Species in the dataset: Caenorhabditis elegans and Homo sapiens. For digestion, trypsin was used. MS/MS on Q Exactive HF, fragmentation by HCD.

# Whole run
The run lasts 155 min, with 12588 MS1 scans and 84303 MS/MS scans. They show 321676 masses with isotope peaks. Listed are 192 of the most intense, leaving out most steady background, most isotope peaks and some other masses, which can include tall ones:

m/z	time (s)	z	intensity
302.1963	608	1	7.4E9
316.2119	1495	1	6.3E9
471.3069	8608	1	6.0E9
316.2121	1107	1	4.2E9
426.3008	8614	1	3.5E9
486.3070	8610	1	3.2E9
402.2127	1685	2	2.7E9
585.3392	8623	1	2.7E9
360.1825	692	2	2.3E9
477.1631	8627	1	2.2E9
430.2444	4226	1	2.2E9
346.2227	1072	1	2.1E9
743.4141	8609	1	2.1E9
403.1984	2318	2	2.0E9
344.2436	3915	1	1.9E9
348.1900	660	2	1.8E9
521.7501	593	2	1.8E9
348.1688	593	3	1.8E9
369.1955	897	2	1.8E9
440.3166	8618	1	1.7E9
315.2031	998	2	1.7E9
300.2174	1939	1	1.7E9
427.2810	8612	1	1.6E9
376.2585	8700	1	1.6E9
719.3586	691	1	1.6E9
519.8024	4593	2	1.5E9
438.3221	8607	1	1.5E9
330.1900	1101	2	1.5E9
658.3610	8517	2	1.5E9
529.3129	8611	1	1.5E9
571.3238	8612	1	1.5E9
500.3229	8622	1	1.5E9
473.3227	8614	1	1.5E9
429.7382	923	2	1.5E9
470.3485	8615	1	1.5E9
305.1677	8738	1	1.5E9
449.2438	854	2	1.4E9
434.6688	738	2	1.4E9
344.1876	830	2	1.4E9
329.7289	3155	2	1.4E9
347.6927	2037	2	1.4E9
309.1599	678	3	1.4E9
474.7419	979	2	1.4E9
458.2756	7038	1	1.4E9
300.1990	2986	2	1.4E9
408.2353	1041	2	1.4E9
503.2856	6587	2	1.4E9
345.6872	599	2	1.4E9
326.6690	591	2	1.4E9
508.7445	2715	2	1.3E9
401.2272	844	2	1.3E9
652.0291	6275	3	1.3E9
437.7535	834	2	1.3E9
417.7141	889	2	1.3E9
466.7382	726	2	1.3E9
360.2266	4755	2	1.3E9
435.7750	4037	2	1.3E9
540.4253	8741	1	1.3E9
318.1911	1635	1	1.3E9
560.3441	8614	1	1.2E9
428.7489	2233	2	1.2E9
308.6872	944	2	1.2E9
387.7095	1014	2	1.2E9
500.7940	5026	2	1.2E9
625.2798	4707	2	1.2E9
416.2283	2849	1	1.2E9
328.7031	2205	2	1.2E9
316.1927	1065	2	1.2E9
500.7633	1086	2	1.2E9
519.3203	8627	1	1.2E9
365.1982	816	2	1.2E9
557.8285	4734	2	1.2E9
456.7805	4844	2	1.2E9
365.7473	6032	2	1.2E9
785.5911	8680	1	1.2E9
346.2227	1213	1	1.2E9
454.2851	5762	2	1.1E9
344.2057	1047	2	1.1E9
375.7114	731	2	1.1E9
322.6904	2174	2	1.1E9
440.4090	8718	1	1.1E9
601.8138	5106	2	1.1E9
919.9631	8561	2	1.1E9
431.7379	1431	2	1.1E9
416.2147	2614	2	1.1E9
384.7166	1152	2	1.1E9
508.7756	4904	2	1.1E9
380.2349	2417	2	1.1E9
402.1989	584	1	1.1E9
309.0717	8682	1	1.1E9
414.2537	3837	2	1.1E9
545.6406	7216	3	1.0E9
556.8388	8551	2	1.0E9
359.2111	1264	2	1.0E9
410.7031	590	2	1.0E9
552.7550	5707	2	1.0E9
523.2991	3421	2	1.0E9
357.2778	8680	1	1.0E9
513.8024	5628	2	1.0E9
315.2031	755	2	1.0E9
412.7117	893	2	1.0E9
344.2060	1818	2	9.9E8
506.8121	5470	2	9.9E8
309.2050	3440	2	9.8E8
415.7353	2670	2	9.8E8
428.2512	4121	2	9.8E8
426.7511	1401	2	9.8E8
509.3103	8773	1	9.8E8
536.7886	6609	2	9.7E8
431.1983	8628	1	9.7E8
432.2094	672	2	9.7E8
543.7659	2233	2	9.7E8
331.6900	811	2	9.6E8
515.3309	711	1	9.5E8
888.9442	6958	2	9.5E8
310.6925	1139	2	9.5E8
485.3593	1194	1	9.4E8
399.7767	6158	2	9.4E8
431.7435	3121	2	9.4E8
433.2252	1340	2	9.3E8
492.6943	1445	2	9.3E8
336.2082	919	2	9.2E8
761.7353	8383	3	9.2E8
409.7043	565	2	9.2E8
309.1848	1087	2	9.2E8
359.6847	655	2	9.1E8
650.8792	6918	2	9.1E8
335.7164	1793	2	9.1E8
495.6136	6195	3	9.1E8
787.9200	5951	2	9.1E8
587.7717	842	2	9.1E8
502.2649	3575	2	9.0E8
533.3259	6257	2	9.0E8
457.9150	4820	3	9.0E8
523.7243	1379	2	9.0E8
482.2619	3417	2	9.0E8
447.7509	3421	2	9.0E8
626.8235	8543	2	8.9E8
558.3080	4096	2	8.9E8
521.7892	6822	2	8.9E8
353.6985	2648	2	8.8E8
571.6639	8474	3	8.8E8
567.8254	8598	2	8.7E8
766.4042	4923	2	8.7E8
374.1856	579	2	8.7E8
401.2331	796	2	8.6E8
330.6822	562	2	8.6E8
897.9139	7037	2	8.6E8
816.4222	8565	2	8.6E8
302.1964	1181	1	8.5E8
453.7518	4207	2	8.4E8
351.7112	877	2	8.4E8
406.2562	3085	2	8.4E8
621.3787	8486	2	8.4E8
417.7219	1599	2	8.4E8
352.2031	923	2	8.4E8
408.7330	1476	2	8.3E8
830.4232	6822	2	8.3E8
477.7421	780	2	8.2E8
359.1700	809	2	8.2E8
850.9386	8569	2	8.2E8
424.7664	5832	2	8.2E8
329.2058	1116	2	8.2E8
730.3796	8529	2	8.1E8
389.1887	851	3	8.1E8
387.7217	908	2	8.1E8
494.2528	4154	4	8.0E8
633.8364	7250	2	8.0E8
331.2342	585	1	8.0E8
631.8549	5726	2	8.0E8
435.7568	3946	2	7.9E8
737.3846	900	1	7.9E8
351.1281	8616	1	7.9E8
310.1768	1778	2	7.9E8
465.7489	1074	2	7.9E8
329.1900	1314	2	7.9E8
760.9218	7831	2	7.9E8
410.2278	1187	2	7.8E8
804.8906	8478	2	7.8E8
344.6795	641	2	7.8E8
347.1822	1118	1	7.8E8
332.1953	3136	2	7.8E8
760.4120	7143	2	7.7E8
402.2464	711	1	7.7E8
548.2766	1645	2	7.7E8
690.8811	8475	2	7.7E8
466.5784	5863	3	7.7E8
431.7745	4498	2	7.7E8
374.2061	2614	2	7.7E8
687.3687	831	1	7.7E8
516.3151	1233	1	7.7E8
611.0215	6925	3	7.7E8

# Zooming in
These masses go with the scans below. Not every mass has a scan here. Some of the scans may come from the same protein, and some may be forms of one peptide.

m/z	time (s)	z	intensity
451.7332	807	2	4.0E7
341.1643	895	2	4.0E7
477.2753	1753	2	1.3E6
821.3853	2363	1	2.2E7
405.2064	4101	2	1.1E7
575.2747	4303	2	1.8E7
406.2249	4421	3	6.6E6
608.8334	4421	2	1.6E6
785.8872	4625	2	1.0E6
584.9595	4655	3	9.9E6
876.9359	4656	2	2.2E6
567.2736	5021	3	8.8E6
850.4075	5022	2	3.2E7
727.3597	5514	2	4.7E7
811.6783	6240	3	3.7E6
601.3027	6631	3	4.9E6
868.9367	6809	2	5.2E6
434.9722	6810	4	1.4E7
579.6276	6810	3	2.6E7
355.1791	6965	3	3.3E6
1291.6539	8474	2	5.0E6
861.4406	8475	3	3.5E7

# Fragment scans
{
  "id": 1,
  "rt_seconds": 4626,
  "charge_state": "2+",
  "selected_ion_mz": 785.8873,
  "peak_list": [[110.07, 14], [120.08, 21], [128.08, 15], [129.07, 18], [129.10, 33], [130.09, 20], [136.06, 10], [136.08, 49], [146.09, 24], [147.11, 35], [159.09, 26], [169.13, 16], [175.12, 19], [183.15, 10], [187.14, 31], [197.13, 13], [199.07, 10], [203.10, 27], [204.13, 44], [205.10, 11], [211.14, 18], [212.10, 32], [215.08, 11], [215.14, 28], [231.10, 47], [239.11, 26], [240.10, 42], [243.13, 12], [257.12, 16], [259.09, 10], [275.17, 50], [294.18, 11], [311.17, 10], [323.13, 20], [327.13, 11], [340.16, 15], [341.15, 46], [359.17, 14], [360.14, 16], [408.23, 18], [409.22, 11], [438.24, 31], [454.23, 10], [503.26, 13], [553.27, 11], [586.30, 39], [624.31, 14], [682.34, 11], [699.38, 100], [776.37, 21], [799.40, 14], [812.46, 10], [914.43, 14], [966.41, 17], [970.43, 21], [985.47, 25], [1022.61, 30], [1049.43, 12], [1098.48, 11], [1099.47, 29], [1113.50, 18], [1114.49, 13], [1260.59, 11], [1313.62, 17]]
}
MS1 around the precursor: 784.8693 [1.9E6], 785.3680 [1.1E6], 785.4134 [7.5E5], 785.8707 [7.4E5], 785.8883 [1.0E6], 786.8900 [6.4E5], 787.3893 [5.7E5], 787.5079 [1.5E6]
Interpretation: VPNFQADNVPEAGGR (prob. 85%)
Source protein: Neuropeptide-Like Protein (nlp-39, O17707)
Ions assigned:
  120.08 imm. F
  169.13 a2
  175.12 y1
  197.13 b2
  311.17 b3
  586.30 b5
  799.40 y8
  914.43 y9
  985.47 b9
  1260.59 y12

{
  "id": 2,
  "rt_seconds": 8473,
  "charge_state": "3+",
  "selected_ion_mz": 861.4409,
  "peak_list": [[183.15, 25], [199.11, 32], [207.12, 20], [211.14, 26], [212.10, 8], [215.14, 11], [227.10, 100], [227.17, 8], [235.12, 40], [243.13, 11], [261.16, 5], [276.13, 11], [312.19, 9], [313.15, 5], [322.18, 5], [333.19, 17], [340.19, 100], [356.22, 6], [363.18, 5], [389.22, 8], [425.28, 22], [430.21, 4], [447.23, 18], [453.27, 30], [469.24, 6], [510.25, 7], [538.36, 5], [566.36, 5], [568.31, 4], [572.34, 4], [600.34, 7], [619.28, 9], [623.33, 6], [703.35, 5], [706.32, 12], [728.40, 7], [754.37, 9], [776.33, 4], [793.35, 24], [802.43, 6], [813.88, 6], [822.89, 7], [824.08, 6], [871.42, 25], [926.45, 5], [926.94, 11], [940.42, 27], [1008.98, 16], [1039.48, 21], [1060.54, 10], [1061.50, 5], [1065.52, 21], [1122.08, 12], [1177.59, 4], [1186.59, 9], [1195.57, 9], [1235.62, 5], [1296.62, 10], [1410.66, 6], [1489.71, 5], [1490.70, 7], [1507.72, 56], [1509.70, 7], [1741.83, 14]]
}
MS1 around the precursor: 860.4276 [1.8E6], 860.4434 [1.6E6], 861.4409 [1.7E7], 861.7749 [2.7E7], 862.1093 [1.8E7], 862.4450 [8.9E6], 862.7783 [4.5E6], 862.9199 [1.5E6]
Interpretation: LPEILFQPHPNTGVVFSSGDNWK (prob. 99%)
Source protein: CYtochrome P450 family (cyp-14a5, Q27531)
Ions assigned:
  183.15 a2
  199.11 internal-PE-CO
  207.12 internal-PH-CO
  211.14 b2
  212.10 internal-PN
  215.14 internal-EI-CO
  227.10 internal-PE
  227.17 internal-IL
  235.12 internal-PH
  243.13 internal-EI
  261.16 internal-LF
  276.13 internal-FQ
  312.19 a3
  313.15 internal-PNT
  322.18 b3-H2O
  333.19 y2
  340.19 b3
  356.22 internal-EIL
  363.18 internal-QPH
  389.22 internal-LFQ
  425.28 a4
  430.21 y3-NH3
  447.23 y3
  453.27 b4
  469.24 internal-PNTGV
  510.25 internal-FQPH
  538.36 a5
  566.36 b5
  568.31 internal-PNTGVV
  600.34 internal-PEILF
  619.28 y5
  706.32 y6
  728.40 internal-PEILFQ
  754.37 y14 2+
  776.33 y7-NH3
  793.35 y7
  813.88 y15-H2O 2+
  822.89 y15 2+
  871.42 y16 2+
  926.45 y17-H2O 2+
  926.94 y17-NH3 2+
  940.42 y8
  1008.98 y18 2+
  1039.48 y9
  1065.52 y19 2+
  1186.59 y21 2+
  1195.57 y11
  1296.62 y12
  1410.66 y13
  1489.71 y14-H2O
  1490.70 y14-NH3
  1507.72 y14
  1741.83 y16

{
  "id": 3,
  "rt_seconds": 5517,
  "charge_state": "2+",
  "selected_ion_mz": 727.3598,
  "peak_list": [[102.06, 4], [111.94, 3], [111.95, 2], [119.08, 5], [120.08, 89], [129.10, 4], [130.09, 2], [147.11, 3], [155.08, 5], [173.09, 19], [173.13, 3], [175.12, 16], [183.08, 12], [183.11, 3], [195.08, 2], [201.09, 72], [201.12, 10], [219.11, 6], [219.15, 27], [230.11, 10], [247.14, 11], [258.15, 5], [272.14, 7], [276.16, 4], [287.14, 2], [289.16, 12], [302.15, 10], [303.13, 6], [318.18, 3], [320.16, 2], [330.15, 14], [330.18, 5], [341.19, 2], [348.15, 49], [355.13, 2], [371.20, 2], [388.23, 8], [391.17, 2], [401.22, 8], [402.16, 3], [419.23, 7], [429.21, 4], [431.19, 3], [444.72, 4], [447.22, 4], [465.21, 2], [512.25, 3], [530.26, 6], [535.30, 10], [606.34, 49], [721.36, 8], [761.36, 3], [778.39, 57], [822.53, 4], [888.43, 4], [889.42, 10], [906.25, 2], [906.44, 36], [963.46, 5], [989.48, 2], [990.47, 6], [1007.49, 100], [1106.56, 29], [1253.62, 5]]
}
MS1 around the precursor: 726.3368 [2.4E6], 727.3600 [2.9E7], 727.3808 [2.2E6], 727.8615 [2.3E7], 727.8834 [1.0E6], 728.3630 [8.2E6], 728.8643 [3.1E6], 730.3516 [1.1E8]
Interpretation: EAFVTQGDAFVNR (prob. 99%)
Source protein: CYtochrome P450 family (cyp-14a5, Q27531)
Ions assigned:
  102.06 a1
  120.08 imm. F
  173.09 a2
  175.12 y1
  183.08 b2-H2O
  201.09 b2
  219.11 internal-AF
  219.15 internal-FV-CO
  230.11 internal-TQ
  247.14 internal-FV
  272.14 y2-NH3
  287.14 internal-TQG
  289.16 y2
  318.18 internal-AFV
  320.16 a3
  330.15 b3-H2O
  348.15 b3
  371.20 y3-NH3
  388.23 y3
  402.16 internal-TQGD
  419.23 a4
  429.21 b4-H2O
  444.72 y8-H2O 2+
  447.22 b4
  530.26 b5-H2O
  535.30 y4
  606.34 y5
  721.36 y6
  761.36 y7-NH3
  778.39 y7
  888.43 y8-H2O
  889.42 y8-NH3
  906.44 y8
  989.48 y9-H2O
  990.47 y9-NH3
  1007.49 y9
  1106.56 y10
  1253.62 y11

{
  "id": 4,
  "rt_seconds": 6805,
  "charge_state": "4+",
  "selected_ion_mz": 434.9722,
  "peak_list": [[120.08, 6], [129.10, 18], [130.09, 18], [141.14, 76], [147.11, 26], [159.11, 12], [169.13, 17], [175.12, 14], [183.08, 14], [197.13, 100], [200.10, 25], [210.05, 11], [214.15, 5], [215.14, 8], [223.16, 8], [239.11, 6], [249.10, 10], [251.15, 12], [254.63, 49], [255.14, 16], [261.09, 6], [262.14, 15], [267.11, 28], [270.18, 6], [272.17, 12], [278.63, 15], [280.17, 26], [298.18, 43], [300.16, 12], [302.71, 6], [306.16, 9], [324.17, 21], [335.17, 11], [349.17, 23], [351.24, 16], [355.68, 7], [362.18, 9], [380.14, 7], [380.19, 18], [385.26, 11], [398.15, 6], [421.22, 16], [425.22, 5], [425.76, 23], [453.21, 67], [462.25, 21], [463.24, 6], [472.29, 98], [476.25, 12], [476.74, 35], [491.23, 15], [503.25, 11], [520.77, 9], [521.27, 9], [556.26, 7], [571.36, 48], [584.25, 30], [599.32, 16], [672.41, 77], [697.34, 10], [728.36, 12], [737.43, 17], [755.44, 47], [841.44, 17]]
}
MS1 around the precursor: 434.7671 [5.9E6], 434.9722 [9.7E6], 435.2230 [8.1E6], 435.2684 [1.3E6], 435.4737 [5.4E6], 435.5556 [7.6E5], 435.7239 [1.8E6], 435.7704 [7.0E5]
Interpretation: SVHEMLAQLEHISDK (prob. 99%)
Source protein: CYtochrome P450 family (cyp-14a5, Q27531)
Ions assigned:
  129.10 y1-H2O
  130.09 y1-NH3
  147.11 y1
  159.11 a2
  262.14 y2
  300.16 y5 2+
  306.16 b3-H2O
  324.17 b3
  349.17 y3
  355.68 y6-H2O 2+
  362.18 internal-LEH-H2O
  380.14 internal-HEM-H2O
  380.19 internal-LEH
  398.15 internal-HEM
  421.22 y7 2+
  425.22 a4
  453.21 b4
  462.25 y4
  476.25 y8-H2O 2+
  476.74 y8-NH3 2+
  520.77 y9 2+
  521.27 y9 2+ iso1
  556.26 a5
  584.25 b5
  599.32 y5
  697.34 b6
  728.36 y6
  841.44 y7

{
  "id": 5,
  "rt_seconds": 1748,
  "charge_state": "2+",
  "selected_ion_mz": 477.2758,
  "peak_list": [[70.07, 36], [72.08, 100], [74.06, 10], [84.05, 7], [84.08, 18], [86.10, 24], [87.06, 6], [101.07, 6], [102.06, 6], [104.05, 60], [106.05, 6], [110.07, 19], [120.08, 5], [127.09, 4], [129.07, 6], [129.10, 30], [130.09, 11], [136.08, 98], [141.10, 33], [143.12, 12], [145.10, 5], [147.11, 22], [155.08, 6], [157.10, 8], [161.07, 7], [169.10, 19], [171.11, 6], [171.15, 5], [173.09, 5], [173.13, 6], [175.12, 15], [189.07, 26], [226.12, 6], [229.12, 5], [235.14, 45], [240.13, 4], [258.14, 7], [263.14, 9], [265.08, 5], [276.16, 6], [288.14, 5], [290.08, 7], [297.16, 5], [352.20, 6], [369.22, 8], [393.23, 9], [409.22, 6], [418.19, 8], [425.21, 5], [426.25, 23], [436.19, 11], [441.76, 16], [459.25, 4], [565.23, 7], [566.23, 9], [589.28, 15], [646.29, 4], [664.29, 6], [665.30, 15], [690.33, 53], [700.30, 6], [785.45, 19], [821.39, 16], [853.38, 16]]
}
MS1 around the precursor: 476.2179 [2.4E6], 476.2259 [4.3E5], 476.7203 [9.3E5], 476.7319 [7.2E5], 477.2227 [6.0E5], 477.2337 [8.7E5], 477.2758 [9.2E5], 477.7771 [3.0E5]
Interpretation: APPQAQLTK (prob. 90%)
Source protein: Cullin-1 (cul-1, Q17389)
Ions assigned:
  70.07 imm. P
  74.06 imm. T
  84.05 imm. Q-NH3
  84.08 imm. K-NH3
  86.10 imm. L/I
  101.07 imm. Q
  129.10 y1-H2O
  130.09 y1-NH3
  141.10 a2
  147.11 y1
  169.10 b2
  393.23 y7 2+
  441.76 y8 2+
  785.45 y7
Probably mixed in: MGVVEC(cam)EK (2+), giving b2 189.07, y2 276.16, b3 288.14, y3 436.19, y4 565.23, y5 664.29

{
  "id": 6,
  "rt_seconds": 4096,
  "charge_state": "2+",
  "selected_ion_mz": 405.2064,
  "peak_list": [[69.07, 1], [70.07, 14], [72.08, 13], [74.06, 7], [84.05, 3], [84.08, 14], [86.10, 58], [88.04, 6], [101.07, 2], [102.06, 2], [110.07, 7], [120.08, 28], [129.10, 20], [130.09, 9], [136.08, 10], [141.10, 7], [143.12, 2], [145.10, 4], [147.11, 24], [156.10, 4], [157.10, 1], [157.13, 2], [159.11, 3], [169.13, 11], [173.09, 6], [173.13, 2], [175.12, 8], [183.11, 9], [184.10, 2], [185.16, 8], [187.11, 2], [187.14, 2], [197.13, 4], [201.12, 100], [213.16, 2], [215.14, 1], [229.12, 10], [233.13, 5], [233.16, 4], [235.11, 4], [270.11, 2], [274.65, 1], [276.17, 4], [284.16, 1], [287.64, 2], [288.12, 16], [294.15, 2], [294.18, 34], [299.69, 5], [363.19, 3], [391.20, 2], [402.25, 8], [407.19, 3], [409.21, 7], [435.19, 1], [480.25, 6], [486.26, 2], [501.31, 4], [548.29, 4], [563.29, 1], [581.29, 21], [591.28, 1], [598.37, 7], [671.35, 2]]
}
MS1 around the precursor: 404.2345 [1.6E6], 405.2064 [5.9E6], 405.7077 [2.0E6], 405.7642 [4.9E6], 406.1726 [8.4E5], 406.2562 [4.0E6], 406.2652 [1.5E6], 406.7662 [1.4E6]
Interpretation: DLTADFK (prob. 90%)
Source protein: Cullin-1 (cul-1, Q17389)
Ions assigned:
  74.06 imm. T
  84.08 imm. K-NH3
  86.10 imm. L/I
  88.04 a1
  120.08 imm. F
  129.10 y1-H2O
  130.09 y1-NH3
  145.10 internal-TA-CO
  147.11 y1
  173.09 internal-TA
  187.14 internal-LT-CO
  197.13 internal-LT-H2O
  201.12 a2
  215.14 internal-LT
  229.12 b2
  270.11 internal-TAD-H2O
  276.17 y2-H2O
  288.12 internal-TAD
  294.18 y2
  391.20 y3-H2O
  409.21 y3
  435.19 internal-TADF
  480.25 y4
  563.29 y5-H2O
  581.29 y5

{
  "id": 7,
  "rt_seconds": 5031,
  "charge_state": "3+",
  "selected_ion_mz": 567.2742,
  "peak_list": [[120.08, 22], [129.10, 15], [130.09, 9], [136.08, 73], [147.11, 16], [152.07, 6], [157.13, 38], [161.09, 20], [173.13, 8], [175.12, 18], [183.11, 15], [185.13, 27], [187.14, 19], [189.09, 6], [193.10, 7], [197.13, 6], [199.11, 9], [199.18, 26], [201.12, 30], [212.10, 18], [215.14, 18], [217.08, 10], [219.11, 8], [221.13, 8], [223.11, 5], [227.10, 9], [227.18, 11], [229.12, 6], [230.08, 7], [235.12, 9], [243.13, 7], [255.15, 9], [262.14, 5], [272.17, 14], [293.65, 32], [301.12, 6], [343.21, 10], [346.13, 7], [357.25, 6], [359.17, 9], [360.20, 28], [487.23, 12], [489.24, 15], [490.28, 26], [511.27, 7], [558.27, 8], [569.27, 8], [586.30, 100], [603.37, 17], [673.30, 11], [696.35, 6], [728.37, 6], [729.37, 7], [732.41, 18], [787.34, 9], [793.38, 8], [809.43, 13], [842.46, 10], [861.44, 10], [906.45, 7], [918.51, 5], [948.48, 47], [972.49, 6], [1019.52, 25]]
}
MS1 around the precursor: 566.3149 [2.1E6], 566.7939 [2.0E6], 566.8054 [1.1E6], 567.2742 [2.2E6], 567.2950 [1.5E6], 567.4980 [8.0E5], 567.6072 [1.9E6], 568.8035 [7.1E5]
Interpretation: EVPNFQADNVPEAGGR (prob. 90%)
Source protein: Neuropeptide-Like Protein (nlp-39, O17707)
Ions assigned:
  120.08 imm. F
  175.12 y1
  201.12 a2
  229.12 b2
  293.65 y6 2+
  359.17 internal-PNF
  360.20 y4
  487.23 internal-PNFQ
  489.24 y5
  558.27 internal-PNFQA
  569.27 b5-H2O
  586.30 y6
  673.30 internal-PNFQAD

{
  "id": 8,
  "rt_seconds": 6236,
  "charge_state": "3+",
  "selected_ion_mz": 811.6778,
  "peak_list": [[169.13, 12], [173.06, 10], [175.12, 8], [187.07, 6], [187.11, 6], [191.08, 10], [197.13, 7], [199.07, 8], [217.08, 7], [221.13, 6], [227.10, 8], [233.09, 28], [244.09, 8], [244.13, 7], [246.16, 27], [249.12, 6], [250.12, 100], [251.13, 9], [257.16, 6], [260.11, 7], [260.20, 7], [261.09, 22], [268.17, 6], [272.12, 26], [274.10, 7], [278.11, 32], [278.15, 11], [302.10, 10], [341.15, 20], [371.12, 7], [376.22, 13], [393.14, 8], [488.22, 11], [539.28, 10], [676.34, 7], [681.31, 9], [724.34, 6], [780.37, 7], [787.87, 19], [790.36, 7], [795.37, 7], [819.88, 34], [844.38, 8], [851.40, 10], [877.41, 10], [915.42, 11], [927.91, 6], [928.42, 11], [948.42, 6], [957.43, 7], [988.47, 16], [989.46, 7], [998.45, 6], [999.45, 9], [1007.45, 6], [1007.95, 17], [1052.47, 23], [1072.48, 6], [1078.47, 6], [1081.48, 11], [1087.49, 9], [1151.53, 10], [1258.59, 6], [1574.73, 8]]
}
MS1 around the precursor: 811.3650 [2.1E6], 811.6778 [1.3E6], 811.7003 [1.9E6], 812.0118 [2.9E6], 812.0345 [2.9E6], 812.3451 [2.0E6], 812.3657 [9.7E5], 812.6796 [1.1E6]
Interpretation: NYDGESEPENFVHAYM(ox)QQMK (prob. 95%); else NYDGESEPENFVHAYMQQM(ox)K (prob. 5%)
The site of the modification is ambiguous.
Source protein: CYtochrome P450 family (cyp-14a5, Q27531)
Ions assigned, taking the likeliest candidate:
  250.12 a2
  260.11 b2-H2O
  261.09 b2-NH3
  274.10 internal-GES
  278.11 b2
  278.15 y2
  302.10 internal-DGE
  341.15 internal-PEN
  393.14 b3
  488.22 internal-PENF
  681.31 y5
  724.34 internal-PENFVH
  780.37 y6-CH4SO
  787.87 y13-CH4SO 2+
  819.88 y13 2+
  844.38 y6
  915.42 y7
  927.91 y15 2+
  988.47 y8-CH4SO
  1052.47 y8
  1151.53 y9

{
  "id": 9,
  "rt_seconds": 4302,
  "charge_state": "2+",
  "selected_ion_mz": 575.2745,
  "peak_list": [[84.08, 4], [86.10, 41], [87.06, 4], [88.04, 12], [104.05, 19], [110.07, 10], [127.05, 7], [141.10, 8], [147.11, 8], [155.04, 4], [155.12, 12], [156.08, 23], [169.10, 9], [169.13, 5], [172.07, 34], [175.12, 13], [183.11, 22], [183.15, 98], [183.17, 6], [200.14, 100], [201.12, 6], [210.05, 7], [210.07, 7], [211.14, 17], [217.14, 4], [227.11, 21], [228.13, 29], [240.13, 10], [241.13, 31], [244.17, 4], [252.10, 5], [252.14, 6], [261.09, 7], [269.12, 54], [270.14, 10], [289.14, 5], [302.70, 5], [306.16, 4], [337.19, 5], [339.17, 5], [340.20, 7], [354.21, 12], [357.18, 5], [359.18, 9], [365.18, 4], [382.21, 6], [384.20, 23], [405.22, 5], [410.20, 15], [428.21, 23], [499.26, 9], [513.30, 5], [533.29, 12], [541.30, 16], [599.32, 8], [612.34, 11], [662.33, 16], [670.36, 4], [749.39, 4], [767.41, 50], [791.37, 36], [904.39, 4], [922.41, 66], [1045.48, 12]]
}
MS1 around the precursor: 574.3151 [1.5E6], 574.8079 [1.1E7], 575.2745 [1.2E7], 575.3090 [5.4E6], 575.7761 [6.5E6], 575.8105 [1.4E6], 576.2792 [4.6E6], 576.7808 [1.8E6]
Interpretation: NLMEEQVMR (prob. 99%)
Source protein: CYtochrome P450 family (cyp-14a5, Q27531)
Ions assigned:
  86.10 imm. L/I
  87.06 a1
  104.05 imm. M
  175.12 y1
  200.14 a2
  228.13 b2
  289.14 y2-NH3
  306.16 y2
  339.17 internal-EQV-H2O
  357.18 internal-EQV
  359.18 b3
  405.22 y3
  533.29 y4
  662.33 y5
  791.37 y6
  904.39 y7-H2O
  922.41 y7
Probably mixed in: GNPIPATSAIAH (2+), giving y1 156.08, b2 172.07, y2 227.11, b3 269.12, y3 340.20, b4 382.21, y6 599.32, y7 670.36, y8 767.41

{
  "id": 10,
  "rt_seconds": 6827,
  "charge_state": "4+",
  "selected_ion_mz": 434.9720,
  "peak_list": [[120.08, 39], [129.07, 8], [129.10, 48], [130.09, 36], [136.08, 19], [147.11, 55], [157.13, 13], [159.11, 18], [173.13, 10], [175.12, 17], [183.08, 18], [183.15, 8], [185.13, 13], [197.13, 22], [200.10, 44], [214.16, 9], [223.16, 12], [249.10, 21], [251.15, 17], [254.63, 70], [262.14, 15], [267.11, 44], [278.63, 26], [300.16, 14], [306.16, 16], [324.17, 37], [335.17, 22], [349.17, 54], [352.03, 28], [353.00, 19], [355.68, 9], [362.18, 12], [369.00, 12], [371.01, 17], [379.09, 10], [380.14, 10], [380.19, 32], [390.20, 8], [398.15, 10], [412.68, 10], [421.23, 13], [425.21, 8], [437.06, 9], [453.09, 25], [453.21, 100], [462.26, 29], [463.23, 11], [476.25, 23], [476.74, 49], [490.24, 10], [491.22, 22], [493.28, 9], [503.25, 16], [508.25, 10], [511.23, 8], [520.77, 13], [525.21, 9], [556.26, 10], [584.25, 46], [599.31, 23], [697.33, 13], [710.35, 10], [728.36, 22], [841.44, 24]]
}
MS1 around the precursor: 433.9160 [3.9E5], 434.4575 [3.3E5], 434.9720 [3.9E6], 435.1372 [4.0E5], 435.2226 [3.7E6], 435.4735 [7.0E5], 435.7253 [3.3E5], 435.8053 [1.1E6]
Same precursor as scan 4 and at about the same time. The peaks in common include scan 4's y3, y4, y5, y5 2+, y6, y7, y7 2+ and y9 2+.
Interpretation: SVHEMLAQLEHISDK (prob. 99%)
Source protein: CYtochrome P450 family (cyp-14a5, Q27531)
Ions assigned:
  129.10 y1-H2O
  130.09 y1-NH3
  147.11 y1
  157.13 internal-LA-CO
  159.11 a2
  185.13 internal-LA
  200.10 internal-AQ
  223.16 internal-HI-CO
  249.10 internal-HE-H2O
  251.15 internal-HI
  262.14 y2
  267.11 internal-HE
  300.16 y5 2+
  306.16 b3-H2O
  324.17 b3
  349.17 y3
  355.68 y6-H2O 2+
  362.18 internal-LEH-H2O
  380.14 internal-HEM-H2O
  380.19 internal-LEH
  398.15 internal-HEM
  421.23 y7 2+
  425.21 a4
  453.21 b4
  462.26 y4
  476.25 y8-H2O 2+
  476.74 y8-NH3 2+
  493.28 internal-LEHI
  508.25 internal-QLEH
  511.23 internal-HEML
  520.77 y9 2+
  556.26 a5
  584.25 b5
  599.31 y5
  697.33 b6
  710.35 y6-H2O
  728.36 y6
  841.44 y7

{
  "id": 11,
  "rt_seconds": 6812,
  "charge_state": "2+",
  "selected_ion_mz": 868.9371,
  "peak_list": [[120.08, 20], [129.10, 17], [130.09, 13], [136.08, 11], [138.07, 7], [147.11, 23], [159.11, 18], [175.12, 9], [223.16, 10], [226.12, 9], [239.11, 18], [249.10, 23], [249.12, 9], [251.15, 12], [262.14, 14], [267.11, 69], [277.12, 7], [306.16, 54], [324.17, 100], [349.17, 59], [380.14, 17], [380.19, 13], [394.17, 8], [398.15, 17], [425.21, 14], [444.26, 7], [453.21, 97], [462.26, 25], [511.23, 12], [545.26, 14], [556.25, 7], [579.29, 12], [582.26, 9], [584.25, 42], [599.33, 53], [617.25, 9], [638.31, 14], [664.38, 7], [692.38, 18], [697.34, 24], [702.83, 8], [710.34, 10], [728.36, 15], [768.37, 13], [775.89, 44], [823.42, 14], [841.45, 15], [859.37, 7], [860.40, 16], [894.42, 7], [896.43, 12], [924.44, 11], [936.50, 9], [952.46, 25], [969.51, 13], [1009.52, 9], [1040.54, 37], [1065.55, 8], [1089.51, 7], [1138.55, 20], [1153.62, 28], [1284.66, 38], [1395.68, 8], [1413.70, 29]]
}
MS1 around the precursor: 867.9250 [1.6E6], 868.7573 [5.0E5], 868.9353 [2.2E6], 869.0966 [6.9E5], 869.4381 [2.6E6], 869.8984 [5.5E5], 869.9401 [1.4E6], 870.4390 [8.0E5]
The same neutral mass as scan 4, in a different charge state and at about the same time. The peaks in common include scan 4's b5, b6, y1, y2, y3, y4, y6 and y7.
Interpretation: SVHEMLAQLEHISDK (prob. 99%)
Source protein: CYtochrome P450 family (cyp-14a5, Q27531)
Ions assigned:
  129.10 y1-H2O
  130.09 y1-NH3
  147.11 y1
  159.11 a2
  223.16 internal-HI-CO
  239.11 internal-HE-CO
  251.15 internal-HI
  262.14 y2
  267.11 internal-HE
  306.16 b3-H2O
  324.17 b3
  349.17 y3
  380.14 internal-HEM-H2O
  380.19 internal-LEH
  398.15 internal-HEM
  425.21 a4
  453.21 b4
  462.26 y4
  511.23 internal-HEML
  584.25 b5
  638.31 b11 2+
  697.34 b6
  710.34 y6-H2O
  728.36 y6
  768.37 b7
  775.89 y13 2+
  841.45 y7
  896.43 b8
  969.51 y8
  1009.52 b9
  1040.54 y9
  1138.55 b10
  1153.62 y10
  1284.66 y11
  1413.70 y12

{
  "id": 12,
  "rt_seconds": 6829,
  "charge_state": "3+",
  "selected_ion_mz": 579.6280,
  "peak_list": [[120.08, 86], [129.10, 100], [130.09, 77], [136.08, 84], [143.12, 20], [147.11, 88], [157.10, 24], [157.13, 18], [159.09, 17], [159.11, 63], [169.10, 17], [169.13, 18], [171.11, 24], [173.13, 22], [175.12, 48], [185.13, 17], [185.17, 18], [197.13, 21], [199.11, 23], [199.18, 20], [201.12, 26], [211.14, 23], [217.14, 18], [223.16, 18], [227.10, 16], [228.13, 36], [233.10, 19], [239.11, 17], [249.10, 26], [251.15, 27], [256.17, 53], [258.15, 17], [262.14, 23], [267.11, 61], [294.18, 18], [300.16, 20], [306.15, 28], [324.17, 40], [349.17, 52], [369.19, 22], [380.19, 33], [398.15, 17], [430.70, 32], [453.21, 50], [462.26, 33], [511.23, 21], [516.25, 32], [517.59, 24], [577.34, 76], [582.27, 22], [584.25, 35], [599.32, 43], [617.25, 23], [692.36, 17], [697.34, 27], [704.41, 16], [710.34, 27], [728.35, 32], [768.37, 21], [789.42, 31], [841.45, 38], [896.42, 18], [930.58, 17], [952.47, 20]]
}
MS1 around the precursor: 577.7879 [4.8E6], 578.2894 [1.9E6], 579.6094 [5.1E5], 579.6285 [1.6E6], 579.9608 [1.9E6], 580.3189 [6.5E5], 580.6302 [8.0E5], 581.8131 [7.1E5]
The same neutral mass as scan 4, at another charge and at about the same time. The peaks in common include scan 4's y1, y2, y3, y4, y5, y5 2+, y6 and y7.
Interpretation: SVHEMLAQLEHISDK (prob. 99%)
Source protein: CYtochrome P450 family (cyp-14a5, Q27531)
Ions assigned:
  129.10 y1-H2O
  130.09 y1-NH3
  147.11 y1
  159.11 a2
  169.10 b2-H2O
  262.14 y2
  300.16 y5 2+
  306.15 b3-H2O
  324.17 b3
  349.17 y3
  380.19 internal-LEH
  398.15 internal-HEM
  453.21 b4
  462.26 y4
  511.23 internal-HEML
  517.59 y13 3+
  584.25 b5
  599.32 y5
  697.34 b6
  710.34 y6-H2O
  728.35 y6
  768.37 b7
  841.45 y7
  896.42 b8
  952.47 y8-NH3

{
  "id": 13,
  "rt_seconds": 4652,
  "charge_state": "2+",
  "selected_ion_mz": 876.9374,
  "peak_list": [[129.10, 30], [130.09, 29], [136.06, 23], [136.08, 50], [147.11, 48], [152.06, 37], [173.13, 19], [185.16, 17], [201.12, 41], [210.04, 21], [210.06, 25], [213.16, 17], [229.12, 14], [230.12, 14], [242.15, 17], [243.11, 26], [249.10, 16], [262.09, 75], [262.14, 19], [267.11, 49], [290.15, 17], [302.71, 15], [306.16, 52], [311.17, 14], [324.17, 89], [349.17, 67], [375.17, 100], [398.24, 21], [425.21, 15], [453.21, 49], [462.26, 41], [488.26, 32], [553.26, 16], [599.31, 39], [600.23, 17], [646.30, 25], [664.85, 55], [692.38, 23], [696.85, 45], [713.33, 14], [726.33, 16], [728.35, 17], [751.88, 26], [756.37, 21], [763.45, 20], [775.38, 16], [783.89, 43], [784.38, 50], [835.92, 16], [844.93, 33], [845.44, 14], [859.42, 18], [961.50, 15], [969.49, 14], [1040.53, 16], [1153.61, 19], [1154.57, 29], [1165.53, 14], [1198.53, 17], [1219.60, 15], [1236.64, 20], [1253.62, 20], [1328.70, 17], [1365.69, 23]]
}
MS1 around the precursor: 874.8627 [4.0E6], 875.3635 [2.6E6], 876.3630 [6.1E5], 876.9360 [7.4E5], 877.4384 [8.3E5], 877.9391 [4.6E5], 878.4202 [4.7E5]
Compared with scan 12, this peptide measures about 16.00 Da heavier. Shared peaks include scan 12's b3, b4, y1, y2, y3, y4, y5 and y6. Shifted by that mass: that scan's b6 to 713.33.
Interpretation: SVHEM(ox)LAQLEHISDK (prob. 99%)
Source protein: CYtochrome P450 family (cyp-14a5, Q27531)
Ions assigned:
  129.10 y1-H2O
  130.09 y1-NH3
  147.11 y1
  262.14 y2
  306.16 b3-H2O
  324.17 b3
  349.17 y3
  425.21 a4
  453.21 b4
  462.26 y4
  599.31 y5
  646.30 b11 2+
  713.33 b6
  728.35 y6
  751.88 y13-CH4SO 2+
  775.38 y13-NH3 2+
  783.89 y13 2+
  784.38 y13 2+ iso1
  844.93 p-CH4SO 2+
  969.49 y8
  1040.53 y9
  1153.61 y10
  1154.57 b10
  1365.69 y12-CH4SO

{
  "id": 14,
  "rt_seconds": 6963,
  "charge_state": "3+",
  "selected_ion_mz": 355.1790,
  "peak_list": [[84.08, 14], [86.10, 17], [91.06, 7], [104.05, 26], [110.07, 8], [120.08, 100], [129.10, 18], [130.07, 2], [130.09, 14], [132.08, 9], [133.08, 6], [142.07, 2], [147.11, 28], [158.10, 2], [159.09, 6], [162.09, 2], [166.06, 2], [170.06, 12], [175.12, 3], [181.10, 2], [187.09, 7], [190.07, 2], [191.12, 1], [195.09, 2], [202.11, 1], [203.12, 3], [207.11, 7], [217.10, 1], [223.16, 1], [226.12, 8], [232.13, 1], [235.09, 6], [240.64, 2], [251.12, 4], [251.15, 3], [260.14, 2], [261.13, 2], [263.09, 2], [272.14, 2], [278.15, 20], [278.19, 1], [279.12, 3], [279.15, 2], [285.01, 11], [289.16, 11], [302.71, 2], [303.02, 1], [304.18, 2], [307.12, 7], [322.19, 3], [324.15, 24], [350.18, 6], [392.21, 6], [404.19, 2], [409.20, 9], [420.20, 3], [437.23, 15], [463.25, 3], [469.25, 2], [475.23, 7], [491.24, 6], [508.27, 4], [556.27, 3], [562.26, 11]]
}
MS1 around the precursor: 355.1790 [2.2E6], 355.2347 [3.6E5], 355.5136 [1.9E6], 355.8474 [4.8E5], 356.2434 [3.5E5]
Interpretation: WHLAFMMK (prob. 99%)
Source protein: CYtochrome P450 family (cyp-14a5, Q27531)
Ions assigned:
  84.08 imm. K-NH3
  86.10 imm. L/I
  104.05 imm. M
  110.07 imm. H
  120.08 imm. F
  129.10 y1-H2O
  130.09 y1-NH3
  147.11 y1
  159.09 imm. W
  223.16 internal-HL-CO
  251.12 internal-FM-CO
  251.15 internal-HL
  260.14 y2-H2O
  263.09 internal-MM
  278.15 y2
  279.12 internal-FM
  322.19 internal-HLA
  324.15 b2
  409.20 y3
  437.23 b3
  469.25 internal-HLAF
  508.27 b4
  556.27 y4

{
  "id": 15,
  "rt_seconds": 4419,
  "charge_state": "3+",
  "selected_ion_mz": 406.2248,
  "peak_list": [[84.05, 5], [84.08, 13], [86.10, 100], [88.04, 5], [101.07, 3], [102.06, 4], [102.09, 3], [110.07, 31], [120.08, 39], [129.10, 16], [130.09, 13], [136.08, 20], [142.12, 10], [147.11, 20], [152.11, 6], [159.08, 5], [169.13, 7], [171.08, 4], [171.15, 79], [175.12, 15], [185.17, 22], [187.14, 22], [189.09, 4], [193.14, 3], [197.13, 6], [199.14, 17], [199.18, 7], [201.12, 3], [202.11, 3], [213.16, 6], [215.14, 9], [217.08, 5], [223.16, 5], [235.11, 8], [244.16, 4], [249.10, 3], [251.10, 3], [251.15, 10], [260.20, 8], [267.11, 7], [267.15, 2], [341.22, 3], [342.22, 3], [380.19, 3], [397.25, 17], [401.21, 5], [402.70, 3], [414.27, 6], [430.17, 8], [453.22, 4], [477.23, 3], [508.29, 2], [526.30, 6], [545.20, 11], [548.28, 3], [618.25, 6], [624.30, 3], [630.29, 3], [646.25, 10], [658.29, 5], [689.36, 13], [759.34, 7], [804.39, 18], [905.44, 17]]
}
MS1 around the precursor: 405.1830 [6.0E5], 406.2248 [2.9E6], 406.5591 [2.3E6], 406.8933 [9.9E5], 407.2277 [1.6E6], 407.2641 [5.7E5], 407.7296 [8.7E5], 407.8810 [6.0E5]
Interpretation: VVLTDYEHIK (prob. 99%)
Source protein: CYtochrome P450 family (cyp-14a5, Q27531)
Ions assigned:
  84.05 imm. E-H2O
  84.08 imm. K-NH3
  86.10 imm. L/I
  88.04 imm. D
  102.06 imm. E
  110.07 imm. H
  129.10 y1-H2O
  130.09 y1-NH3
  136.08 imm. Y
  147.11 y1
  171.15 a2
  185.17 internal-VL-CO
  187.14 internal-LT-CO
  189.09 internal-TD-CO
  197.13 internal-LT-H2O
  199.14 b2
  213.16 internal-VL
  215.14 internal-LT
  217.08 internal-TD
  223.16 internal-HI-CO
  249.10 internal-EH-H2O
  251.15 internal-HI
  260.20 y2
  267.11 internal-EH
  380.19 internal-EHI
  397.25 y3
  402.70 y6 2+
  430.17 internal-YEH
  453.22 y7 2+
  508.29 y4-H2O
  526.30 y4
  545.20 internal-DYEH
  689.36 y5
  804.39 y6
  905.44 y7

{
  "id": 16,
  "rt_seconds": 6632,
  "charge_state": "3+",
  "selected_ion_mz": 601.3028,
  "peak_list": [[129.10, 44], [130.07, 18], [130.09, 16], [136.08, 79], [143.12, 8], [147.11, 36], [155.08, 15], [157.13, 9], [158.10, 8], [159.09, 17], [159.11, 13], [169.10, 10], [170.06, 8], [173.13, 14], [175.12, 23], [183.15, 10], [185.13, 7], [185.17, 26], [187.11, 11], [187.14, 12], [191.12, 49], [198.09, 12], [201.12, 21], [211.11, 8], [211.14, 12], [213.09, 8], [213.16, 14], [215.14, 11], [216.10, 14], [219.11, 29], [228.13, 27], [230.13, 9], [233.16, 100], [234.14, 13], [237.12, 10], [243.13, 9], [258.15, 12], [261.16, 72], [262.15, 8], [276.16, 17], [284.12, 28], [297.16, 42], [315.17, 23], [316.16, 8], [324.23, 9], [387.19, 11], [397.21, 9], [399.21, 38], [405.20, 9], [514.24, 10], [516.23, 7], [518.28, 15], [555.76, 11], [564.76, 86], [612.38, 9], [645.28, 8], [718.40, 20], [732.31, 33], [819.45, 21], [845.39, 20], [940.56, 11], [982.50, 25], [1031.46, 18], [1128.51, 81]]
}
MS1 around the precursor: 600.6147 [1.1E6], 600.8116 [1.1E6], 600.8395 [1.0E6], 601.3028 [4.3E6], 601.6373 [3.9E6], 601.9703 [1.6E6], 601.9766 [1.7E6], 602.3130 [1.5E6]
Interpretation: FLVQSVPGELSMDHSR (prob. 99%)
Source protein: Vacuolar-sorting protein SNF8 (vps-22, Q18258)
Ions assigned:
  175.12 y1
  233.16 a2
  261.16 b2
  262.15 y2
  284.12 internal-PGE
  297.16 internal-VQS-H2O
  315.17 internal-VQS
  387.19 internal-GELS
  397.21 internal-PGEL
  399.21 y3
  514.24 y4
  516.23 y9 2+
  555.76 y10-H2O 2+
  564.76 y10 2+
  645.28 y5
  732.31 y6
  845.39 y7
  1031.46 y9
  1128.51 y10
Probably mixed in: FAYTSILEEK (2+), giving y1 147.11, b2 219.11, y2 276.16, y3 405.20, y4 518.28, y6 718.40, y7 819.45

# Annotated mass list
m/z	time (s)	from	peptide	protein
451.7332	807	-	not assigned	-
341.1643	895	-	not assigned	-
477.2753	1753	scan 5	APPQAQLTK	cul-1
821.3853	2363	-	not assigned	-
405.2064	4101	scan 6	DLTADFK	cul-1
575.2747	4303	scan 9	NLMEEQVMR	cyp-14a5
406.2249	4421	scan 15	VVLTDYEHIK	cyp-14a5
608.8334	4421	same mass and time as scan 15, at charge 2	VVLTDYEHIK	cyp-14a5
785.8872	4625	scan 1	VPNFQADNVPEAGGR	nlp-39
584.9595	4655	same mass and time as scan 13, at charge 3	SVHEM(ox)LAQLEHISDK	cyp-14a5
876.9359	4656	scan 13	SVHEM(ox)LAQLEHISDK	cyp-14a5
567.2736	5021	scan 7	EVPNFQADNVPEAGGR	nlp-39
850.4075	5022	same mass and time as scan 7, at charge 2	EVPNFQADNVPEAGGR	nlp-39
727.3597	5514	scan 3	EAFVTQGDAFVNR	cyp-14a5
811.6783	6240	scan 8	NYDGESEPENFVHAYM(ox)QQMK (site uncertain)	cyp-14a5
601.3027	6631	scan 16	FLVQSVPGELSMDHSR	vps-22
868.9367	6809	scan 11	SVHEMLAQLEHISDK	cyp-14a5
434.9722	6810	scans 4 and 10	SVHEMLAQLEHISDK	cyp-14a5
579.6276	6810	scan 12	SVHEMLAQLEHISDK	cyp-14a5
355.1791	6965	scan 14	WHLAFMMK	cyp-14a5
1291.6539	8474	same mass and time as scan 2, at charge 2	LPEILFQPHPNTGVVFSSGDNWK	cyp-14a5
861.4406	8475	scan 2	LPEILFQPHPNTGVVFSSGDNWK	cyp-14a5

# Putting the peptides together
- Scans 1 and 7: 2 peptides of Neuropeptide-Like Protein (nlp-39, O17707). These scans cover residues 49-64 of its 79 residues.
- Scans 2, 3, 4, 8, 9, 10, 11, 12, 13, 14 and 15: 7 peptides of CYtochrome P450 family (cyp-14a5, Q27531). These scans cover residues 71-93, 97-119, 137-160, 257-276 and 309-316 of its 492 residues.
- Scans 5 and 6: 2 peptides of Cullin-1 (cul-1, Q17389). These scans cover residues 413-421 and 520-526 of its 780 residues.